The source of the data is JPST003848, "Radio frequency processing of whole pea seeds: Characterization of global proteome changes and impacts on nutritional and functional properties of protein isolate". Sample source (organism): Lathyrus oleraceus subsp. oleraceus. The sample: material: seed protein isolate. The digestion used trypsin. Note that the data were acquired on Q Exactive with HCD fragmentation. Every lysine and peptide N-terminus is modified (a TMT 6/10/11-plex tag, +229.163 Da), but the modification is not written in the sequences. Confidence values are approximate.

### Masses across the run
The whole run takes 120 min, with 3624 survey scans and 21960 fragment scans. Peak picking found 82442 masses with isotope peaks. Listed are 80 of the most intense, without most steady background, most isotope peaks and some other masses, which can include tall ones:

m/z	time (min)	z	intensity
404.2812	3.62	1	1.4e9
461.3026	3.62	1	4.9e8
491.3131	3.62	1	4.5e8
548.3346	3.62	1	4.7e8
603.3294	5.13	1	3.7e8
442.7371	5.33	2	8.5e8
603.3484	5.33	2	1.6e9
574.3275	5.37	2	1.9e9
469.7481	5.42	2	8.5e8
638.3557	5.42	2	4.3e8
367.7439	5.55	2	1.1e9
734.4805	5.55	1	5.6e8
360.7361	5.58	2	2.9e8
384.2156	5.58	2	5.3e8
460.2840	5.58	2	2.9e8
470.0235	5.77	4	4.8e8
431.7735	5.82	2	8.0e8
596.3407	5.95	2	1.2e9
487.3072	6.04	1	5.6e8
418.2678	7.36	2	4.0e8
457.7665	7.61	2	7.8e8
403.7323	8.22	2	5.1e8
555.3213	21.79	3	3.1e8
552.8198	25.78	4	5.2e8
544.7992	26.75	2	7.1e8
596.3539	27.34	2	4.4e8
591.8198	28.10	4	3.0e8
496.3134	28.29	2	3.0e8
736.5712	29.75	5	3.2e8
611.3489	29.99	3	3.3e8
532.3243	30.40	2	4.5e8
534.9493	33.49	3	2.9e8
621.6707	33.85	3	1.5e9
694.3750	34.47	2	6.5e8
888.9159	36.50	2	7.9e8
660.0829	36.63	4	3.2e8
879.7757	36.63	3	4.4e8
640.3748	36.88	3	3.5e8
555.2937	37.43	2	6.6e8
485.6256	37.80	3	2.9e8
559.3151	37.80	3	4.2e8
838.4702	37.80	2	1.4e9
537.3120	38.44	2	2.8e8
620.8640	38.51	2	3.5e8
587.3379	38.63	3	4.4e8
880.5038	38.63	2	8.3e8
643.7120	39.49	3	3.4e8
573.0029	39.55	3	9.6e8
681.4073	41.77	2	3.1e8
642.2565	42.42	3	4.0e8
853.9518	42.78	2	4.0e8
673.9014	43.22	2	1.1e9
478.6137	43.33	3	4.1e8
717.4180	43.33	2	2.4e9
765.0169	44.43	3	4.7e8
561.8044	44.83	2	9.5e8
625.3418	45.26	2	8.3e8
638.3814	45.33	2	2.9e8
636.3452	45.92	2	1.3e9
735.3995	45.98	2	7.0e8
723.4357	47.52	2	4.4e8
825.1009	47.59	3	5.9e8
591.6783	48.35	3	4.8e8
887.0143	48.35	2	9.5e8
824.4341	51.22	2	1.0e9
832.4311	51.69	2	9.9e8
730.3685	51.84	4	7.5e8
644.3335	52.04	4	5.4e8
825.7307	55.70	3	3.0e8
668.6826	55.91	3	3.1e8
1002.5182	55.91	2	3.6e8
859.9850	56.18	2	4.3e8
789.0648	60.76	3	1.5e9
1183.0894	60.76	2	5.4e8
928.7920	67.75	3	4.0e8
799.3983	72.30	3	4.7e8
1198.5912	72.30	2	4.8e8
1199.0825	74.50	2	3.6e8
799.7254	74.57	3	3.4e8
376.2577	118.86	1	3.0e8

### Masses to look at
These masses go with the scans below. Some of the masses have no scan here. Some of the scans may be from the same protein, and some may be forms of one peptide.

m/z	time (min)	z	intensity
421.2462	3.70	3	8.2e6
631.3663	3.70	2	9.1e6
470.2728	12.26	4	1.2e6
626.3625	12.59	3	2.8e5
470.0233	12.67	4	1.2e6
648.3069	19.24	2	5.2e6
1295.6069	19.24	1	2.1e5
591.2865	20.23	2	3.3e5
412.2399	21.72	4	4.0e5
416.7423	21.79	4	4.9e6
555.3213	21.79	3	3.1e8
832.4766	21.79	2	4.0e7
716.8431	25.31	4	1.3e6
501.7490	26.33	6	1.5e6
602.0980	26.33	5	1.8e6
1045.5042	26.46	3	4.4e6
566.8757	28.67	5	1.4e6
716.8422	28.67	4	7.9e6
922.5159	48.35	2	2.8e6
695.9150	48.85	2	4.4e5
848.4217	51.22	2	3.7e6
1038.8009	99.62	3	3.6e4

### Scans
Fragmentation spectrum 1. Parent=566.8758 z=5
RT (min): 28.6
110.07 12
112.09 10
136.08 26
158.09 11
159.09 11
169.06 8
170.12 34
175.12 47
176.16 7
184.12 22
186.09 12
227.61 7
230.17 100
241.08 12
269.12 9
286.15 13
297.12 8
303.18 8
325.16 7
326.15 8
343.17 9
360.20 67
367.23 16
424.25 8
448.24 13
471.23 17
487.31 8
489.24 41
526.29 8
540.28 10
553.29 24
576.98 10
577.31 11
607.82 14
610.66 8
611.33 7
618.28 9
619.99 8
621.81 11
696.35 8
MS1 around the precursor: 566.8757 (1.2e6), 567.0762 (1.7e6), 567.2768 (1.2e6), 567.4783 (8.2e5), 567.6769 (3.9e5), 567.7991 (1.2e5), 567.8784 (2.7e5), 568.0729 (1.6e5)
Peptide call: HGEWRPSYEKEED(-h2o)EEEGQR [35%]; alternatively HGEWRPSYEKE(-h2o)EDEEEGQR [15%]; alternatively HGEWRPSYE(-h2o)KEEDEEEGQR [15%]; alternatively HGEWRPSYEKEE(-h2o)DEEEGQR [15%]
Assigned peaks, taking the likeliest candidate:
175.12 y1
303.18 y2
360.20 y3
489.24 y4
618.28 y5
367.23 b1
184.12 b1^2+
424.25 b2
553.29 b3
448.24 b5^2+
540.28 b7^2+
621.81 b8^2+
576.98 b10^3+
619.99 b11^3+
158.09 y1-NH3
286.15 y2-NH3
343.17 y3-NH3
471.23 y4-H2O
186.09 GQ internal
487.31 EK internal
110.07 immonium H
112.09 immonium R-NH3
136.08 immonium Y
159.09 immonium W
230.17 tag ion
577.31 b10^3+ iso1

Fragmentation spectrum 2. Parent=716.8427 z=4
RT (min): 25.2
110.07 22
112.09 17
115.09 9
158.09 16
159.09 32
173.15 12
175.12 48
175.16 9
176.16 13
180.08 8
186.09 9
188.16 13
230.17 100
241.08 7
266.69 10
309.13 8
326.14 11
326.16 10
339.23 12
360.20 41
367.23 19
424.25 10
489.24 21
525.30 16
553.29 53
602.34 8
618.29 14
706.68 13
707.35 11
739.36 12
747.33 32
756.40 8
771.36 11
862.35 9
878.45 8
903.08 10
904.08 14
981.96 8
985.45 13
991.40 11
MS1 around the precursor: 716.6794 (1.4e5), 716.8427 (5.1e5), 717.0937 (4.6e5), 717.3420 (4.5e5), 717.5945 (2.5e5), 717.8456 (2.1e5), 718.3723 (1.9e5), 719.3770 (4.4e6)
Peptide call: HGEWRP(ox)SYEKEEDEEEGQR [60%]; alternatively HGEW(ox)RPSYEKEEDEEEGQR [5%]
Assigned peaks, taking the likeliest candidate:
175.12 y1
360.20 y3
489.24 y4
618.29 y5
747.33 y6
862.35 y7
991.40 y8
739.36 y10^2+
985.45 y14^2+
771.36 y16^3+
367.23 b1
424.25 b2
553.29 b3
706.68 b13^3+
158.09 y1-NH3
878.45 b5-NH3
339.23 a1
525.30 a3
186.09 GQ internal
110.07 immonium H
112.09 immonium R-NH3
159.09 immonium W
230.17 tag ion

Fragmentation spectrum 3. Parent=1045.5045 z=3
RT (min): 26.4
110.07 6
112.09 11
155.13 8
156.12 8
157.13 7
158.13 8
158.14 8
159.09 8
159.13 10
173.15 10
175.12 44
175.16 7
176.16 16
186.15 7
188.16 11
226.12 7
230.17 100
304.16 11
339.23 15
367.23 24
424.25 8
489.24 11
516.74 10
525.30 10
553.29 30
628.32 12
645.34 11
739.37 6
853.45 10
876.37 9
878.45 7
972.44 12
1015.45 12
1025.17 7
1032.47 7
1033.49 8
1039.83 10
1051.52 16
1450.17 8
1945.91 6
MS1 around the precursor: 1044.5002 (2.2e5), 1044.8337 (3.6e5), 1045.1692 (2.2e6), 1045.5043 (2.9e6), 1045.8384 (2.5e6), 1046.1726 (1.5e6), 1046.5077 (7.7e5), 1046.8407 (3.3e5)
Peptide call: HGEWRPSYEKEEDEEEGQRER picked at isotope +1 [90%]
Assigned peaks:
175.12 y1
304.16 y2
645.34 y5
1032.47 y8
516.74 y8^2+
367.23 b1
424.25 b2
553.29 b3
739.37 b4
1051.52 b13^2+
628.32 y5-NH3
1015.45 y8-NH3
878.45 b5-NH3
339.23 a1
525.30 a3
110.07 immonium H
112.09 immonium R-NH3
159.09 immonium W
230.17 tag ion

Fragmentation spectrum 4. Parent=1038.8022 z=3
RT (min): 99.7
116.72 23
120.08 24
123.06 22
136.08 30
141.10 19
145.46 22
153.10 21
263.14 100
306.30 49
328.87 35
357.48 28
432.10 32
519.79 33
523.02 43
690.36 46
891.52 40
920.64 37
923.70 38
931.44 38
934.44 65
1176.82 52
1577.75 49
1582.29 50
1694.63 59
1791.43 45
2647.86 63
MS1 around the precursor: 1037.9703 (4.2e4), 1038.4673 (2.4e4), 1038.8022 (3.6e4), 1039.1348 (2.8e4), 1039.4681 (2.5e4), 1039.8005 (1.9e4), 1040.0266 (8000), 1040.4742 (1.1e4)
Peptide call: LSMEEDVEDVSN(deam)GSAEVWDESLEAPF [55%]; alternatively LSMEEDVEDVSNGSAEVWDESLEAPF picked at isotope +1 [5%]
Assigned peaks, taking the likeliest candidate:
263.14 y2
690.36 b4
934.44 b6
120.08 immonium F

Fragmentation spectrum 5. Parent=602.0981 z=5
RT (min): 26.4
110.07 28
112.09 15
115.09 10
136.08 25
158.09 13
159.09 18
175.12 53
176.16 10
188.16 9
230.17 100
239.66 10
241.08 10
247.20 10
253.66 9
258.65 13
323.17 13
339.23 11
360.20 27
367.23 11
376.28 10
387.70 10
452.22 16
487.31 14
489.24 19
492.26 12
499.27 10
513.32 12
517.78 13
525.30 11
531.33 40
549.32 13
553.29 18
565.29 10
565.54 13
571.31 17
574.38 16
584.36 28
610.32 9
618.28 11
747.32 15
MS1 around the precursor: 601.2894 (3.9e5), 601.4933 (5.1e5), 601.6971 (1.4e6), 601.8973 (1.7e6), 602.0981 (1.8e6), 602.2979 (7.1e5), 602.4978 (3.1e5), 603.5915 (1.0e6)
Peptide call: RHGEWRPSYEKEEDEEEGQR picked at isotope +2 [90%]
Assigned peaks:
175.12 y1
360.20 y3
489.24 y4
618.28 y5
747.32 y6
158.09 y1-NH3
253.66 b2-NH3^2+
517.78 b6-NH3^2+
110.07 immonium H
112.09 immonium R-NH3
136.08 immonium Y
159.09 immonium W
230.17 tag ion

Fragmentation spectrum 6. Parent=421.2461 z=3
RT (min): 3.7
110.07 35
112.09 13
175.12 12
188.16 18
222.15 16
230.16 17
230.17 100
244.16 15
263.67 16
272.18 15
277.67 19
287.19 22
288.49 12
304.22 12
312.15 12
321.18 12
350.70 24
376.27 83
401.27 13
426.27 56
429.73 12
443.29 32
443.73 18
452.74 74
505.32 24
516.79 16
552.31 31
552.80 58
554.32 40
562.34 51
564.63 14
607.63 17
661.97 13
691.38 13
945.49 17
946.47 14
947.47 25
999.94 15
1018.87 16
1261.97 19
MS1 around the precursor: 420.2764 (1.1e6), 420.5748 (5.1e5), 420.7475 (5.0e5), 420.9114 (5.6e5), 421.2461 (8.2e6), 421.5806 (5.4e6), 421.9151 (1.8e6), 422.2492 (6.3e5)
Peptide call: GRQEGEK [95%]
Assigned peaks:
376.27 y1
505.32 y2
562.34 y3
691.38 y4
287.19 b1
443.29 b2
222.15 b2^2+
350.70 b4^2+
443.73 b6^2+
244.16 y2-H2O^2+
426.27 b2-NH3
554.32 b3-NH3
277.67 b3-NH3^2+
112.09 immonium R-NH3
230.17 tag ion

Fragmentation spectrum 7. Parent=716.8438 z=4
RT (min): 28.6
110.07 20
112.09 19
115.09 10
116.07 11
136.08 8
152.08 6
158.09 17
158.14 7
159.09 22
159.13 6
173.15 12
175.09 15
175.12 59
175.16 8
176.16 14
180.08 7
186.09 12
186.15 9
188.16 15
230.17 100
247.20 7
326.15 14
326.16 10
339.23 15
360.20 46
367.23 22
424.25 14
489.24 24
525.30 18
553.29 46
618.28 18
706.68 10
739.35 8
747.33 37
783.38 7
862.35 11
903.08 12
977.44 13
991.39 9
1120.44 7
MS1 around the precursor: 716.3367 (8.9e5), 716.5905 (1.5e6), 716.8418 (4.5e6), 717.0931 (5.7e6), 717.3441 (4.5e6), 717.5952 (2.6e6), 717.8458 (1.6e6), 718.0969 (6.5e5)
Peptide call: HGEW(ox)RPSYEKEEDEEEGQR [70%]
Assigned peaks:
175.12 y1
360.20 y3
489.24 y4
618.28 y5
747.33 y6
862.35 y7
991.39 y8
1120.44 y9
739.35 y10^2+
977.44 y14^2+
367.23 b1
424.25 b2
553.29 b3
706.68 b13^3+
158.09 y1-NH3
339.23 a1
525.30 a3
186.09 GQ internal
110.07 immonium H
112.09 immonium R-NH3
136.08 immonium Y
159.09 immonium W
230.17 tag ion

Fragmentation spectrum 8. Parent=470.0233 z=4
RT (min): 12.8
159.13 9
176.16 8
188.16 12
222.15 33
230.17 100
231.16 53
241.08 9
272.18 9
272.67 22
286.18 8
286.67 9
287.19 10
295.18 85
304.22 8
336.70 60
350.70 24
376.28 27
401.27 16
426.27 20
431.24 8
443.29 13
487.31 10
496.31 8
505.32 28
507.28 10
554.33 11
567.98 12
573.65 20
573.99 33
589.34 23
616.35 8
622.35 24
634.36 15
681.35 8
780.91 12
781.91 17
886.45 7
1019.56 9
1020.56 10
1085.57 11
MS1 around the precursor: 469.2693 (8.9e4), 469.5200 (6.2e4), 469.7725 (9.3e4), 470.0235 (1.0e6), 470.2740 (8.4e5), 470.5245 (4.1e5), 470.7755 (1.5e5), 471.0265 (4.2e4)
Relative to scan 6, the neutral mass is about 615.35 Da heavier. Recurring here: that scan's b1, b2, b2^2+, b4^2+, y1 and y2.
Peptide call: GRQEGEKEEK [99%]
Assigned peaks:
376.28 y1
505.32 y2
634.36 y3
496.31 y4^2+
589.34 y6^2+
287.19 b1
443.29 b2
222.15 b2^2+
286.18 b3^2+
350.70 b4^2+
886.45 b6
487.31 y2-H2O
616.35 y3-H2O
426.27 b2-NH3
554.33 b3-NH3
230.17 tag ion

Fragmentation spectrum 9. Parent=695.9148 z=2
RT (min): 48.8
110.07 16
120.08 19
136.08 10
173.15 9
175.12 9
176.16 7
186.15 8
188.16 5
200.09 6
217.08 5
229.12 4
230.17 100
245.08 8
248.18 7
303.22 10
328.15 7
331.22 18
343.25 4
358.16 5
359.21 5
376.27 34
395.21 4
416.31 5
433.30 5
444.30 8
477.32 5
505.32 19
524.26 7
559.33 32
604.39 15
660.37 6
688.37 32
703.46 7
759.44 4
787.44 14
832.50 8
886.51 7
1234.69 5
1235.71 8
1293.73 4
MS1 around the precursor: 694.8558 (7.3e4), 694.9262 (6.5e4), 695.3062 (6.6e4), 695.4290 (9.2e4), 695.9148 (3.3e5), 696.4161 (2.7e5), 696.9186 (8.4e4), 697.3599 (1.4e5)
Peptide call: TLDEVVEK [99%]
Assigned peaks:
376.27 y1
505.32 y2
604.39 y3
703.46 y4
832.50 y5
331.22 b1
444.30 b2
559.33 b3
688.37 b4
787.44 b5
886.51 b6
303.22 a1
416.31 a2
660.37 a4
759.44 a5
217.08 DE-CO internal
229.12 LD internal
245.08 DE internal
358.16 LDE internal
230.17 tag ion

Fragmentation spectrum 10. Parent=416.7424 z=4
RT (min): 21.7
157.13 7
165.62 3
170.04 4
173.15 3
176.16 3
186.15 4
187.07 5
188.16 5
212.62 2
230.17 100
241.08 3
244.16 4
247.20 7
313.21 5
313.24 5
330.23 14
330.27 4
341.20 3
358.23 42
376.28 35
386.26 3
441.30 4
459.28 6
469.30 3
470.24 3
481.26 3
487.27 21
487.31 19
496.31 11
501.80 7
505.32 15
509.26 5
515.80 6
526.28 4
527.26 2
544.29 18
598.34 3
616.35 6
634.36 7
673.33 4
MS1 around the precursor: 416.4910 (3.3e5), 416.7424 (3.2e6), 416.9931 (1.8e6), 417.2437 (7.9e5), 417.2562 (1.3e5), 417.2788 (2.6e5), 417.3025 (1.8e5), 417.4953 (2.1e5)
Against scan 8, the neutral mass is about 213.12 Da lighter. Shared peaks include that scan's y1, y2, y3 and y4^2+. Moved by the same mass: scan 8's b6 to 673.33 (b4 here).
Peptide call: QEGEKEEK [99%]
Assigned peaks:
376.28 y1
505.32 y2
634.36 y3
496.31 y4^2+
358.23 b1
487.27 b2
544.29 b3
673.33 b4
515.80 b5^2+
487.31 y2-H2O
244.16 y2-H2O^2+
616.35 y3-H2O
470.24 b2-NH3
526.28 b3-H2O
527.26 b3-NH3
330.23 a1
459.28 a2
187.07 EG internal
230.17 tag ion

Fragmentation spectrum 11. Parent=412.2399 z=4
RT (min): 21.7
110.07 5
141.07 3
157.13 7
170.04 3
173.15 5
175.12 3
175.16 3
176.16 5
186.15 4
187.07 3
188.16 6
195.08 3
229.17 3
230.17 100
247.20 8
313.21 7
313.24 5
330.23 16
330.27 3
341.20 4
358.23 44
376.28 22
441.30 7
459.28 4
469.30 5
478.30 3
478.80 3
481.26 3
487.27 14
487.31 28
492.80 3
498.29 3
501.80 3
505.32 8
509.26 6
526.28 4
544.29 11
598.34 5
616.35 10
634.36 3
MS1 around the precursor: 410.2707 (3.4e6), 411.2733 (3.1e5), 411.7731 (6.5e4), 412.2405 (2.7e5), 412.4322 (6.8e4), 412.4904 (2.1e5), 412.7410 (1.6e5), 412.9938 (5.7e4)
Peptide call: no confident match

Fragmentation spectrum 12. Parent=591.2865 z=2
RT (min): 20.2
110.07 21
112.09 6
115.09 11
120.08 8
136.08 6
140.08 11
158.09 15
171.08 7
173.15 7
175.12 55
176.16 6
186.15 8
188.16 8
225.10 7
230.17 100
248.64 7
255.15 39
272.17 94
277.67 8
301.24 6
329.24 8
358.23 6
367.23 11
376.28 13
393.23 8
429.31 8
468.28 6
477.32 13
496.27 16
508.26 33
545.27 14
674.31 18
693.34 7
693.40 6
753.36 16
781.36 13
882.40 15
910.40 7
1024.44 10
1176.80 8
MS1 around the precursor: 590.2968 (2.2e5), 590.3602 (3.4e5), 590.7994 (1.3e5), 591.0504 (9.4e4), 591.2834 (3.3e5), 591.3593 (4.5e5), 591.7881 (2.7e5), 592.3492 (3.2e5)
Peptide call: YDEGSEPR [99%]
Assigned peaks:
175.12 y1
272.17 y2
545.27 y5
674.31 y6
393.23 b1
508.26 b2
781.36 b5
910.40 b6
158.09 y1-NH3
255.15 y2-NH3
753.36 a5
882.40 a6
112.09 immonium R-NH3
136.08 immonium Y
230.17 tag ion

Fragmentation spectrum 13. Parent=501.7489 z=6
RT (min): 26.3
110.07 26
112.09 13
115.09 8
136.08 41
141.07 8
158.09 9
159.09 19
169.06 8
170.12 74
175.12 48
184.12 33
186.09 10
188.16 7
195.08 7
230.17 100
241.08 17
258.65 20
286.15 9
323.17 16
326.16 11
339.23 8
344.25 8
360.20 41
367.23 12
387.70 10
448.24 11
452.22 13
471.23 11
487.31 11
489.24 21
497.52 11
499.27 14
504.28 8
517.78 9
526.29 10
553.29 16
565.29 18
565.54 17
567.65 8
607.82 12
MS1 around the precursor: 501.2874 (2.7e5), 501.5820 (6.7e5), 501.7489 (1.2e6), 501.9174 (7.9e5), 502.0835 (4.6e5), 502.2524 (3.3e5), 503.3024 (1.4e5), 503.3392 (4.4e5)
Peptide call: RHGEWRPSYEKEEDEEEGQR picked at isotope +1 [85%]
Assigned peaks:
175.12 y1
360.20 y3
489.24 y4
448.24 b5^2+
526.29 b6^2+
158.09 y1-NH3
286.15 y2-NH3
471.23 y4-H2O
517.78 b6-NH3^2+
110.07 immonium H
112.09 immonium R-NH3
136.08 immonium Y
159.09 immonium W
230.17 tag ion

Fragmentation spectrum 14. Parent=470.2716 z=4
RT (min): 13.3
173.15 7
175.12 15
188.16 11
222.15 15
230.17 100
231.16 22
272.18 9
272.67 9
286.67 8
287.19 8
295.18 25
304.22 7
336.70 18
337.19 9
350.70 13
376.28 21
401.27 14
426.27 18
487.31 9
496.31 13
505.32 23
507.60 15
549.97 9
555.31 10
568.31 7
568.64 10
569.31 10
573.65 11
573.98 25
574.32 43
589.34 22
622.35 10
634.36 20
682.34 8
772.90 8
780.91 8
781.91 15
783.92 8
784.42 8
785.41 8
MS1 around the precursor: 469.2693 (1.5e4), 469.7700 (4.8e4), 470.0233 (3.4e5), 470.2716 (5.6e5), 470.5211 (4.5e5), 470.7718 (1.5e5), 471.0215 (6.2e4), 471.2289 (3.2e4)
Peptide call: GRQEGEKEEK picked at isotope +1 [80%]; alternatively GRQ(deam)EGEKEEK [5%]
Assigned peaks, taking the likeliest candidate:
376.28 y1
505.32 y2
634.36 y3
496.31 y4^2+
589.34 y6^2+
287.19 b1
222.15 b2^2+
350.70 b4^2+
487.31 y2-H2O
426.27 b2-NH3
230.17 tag ion

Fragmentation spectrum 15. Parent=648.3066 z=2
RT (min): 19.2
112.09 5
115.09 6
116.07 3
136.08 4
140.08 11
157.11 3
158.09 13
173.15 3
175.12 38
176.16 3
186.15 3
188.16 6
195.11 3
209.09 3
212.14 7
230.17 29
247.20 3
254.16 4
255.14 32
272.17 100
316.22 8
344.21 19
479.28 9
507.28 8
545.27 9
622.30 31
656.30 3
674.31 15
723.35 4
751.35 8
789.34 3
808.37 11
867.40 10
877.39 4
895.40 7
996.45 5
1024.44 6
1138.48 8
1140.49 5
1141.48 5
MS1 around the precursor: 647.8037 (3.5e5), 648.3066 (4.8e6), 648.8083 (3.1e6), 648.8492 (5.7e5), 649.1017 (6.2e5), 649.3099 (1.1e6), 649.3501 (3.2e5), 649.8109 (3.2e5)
Relative to scan 12, the neutral mass is about 114.04 Da heavier. Recurring here: that scan's y1, y2, y5 and y6. Moved by the same mass: that scan's b1 to 507.28 (b2 here), b2 to 622.30 (b3 here), b5 to 895.40 (b6 here), b6 to 1024.44 (b7 here).
Peptide call: NYDEGSEPR [99%]
Assigned peaks:
175.12 y1
272.17 y2
545.27 y5
674.31 y6
789.34 y7
344.21 b1
507.28 b2
622.30 b3
751.35 b4
808.37 b5
895.40 b6
1024.44 b7
157.11 y1-H2O
158.09 y1-NH3
254.16 y2-H2O
255.14 y2-NH3
656.30 y6-H2O
877.39 b6-H2O
316.22 a1
479.28 a2
723.35 a4
867.40 a6
996.45 a7
112.09 immonium R-NH3
136.08 immonium Y
230.17 tag ion

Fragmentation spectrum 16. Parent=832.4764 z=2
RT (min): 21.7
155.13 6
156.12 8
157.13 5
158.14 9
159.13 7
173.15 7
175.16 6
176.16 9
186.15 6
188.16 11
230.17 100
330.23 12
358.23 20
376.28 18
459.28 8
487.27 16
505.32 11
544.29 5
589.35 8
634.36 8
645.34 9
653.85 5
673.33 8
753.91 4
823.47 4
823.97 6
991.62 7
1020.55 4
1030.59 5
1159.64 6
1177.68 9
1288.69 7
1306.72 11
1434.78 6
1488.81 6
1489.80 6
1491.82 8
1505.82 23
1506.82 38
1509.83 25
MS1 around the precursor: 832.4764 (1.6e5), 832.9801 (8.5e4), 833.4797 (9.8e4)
Same neutral mass as scan 10, in a different charge state and at about the same time. The peaks in common include scan 10's b1, b2, b3, b4, y1, y2 and y3.
Peptide call: QEGEKEEK [99%]
Assigned peaks:
376.28 y1
505.32 y2
634.36 y3
991.62 y4
1177.68 y6
589.35 y6^2+
1306.72 y7
358.23 b1
487.27 b2
544.29 b3
673.33 b4
1030.59 b5
1159.64 b6
1288.69 b7
330.23 a1
459.28 a2
645.34 a4
823.47 prec-H2O^2+
823.97 prec-NH3^2+
230.17 tag ion

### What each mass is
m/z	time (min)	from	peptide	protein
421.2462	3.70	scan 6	GRQEGEK	cvc (or a close relative)
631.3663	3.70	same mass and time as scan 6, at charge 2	GRQEGEK	cvc (or a close relative)
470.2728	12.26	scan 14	GRQEGEKEEK picked at isotope +1 (uncertain)	cvc (or a close relative)
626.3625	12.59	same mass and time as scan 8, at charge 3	GRQEGEKEEK	cvc (or a close relative)
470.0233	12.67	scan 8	GRQEGEKEEK	cvc (or a close relative)
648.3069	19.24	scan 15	NYDEGSEPR	cvc
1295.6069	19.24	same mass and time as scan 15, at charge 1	NYDEGSEPR	cvc
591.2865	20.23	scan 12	YDEGSEPR	cvc
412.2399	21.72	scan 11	no label	-
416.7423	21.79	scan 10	QEGEKEEK	cvc (or a close relative)
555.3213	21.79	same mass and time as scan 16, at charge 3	QEGEKEEK	cvc (or a close relative)
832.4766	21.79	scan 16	QEGEKEEK	cvc (or a close relative)
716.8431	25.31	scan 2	HGEWRP(ox)SYEKEEDEEEGQR (uncertain)	cvc, if the peptide is right
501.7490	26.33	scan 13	RHGEWRPSYEKEEDEEEGQR picked at isotope +1	cvc
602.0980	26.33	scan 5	RHGEWRPSYEKEEDEEEGQR picked at isotope +2	cvc
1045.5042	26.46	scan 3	HGEWRPSYEKEEDEEEGQRER picked at isotope +1	cvc
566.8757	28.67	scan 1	HGEWRPSYEKEED(-h2o)EEEGQR (only a guess)	cvc, if the peptide is right
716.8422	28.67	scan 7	HGEW(ox)RPSYEKEEDEEEGQR (uncertain)	cvc, if the peptide is right
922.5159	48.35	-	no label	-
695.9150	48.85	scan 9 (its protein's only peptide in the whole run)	TLDEVVEK	DEK-C domain-containing protein (A0A9D4WTX6) (rests on one peptide)
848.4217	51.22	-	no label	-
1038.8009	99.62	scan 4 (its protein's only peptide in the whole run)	LSMEEDVEDVSN(deam)GSAEVWDESLEAPF (uncertain)	EF-hand domain-containing protein (A0A9D4XMM2), if the peptide is right (rests on one peptide)

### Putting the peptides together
- Scans 3, 5, 6, 8, 10, 12, 13, 14, 15 and 16: 7 peptides of Convicilin (cvc, Q9M3X6). These scans cover residues 30-38 and 46-77 of its 613 residues. 3 of the peptides could also come from a close relative. Scans 1, 2 and 7 may belong here too.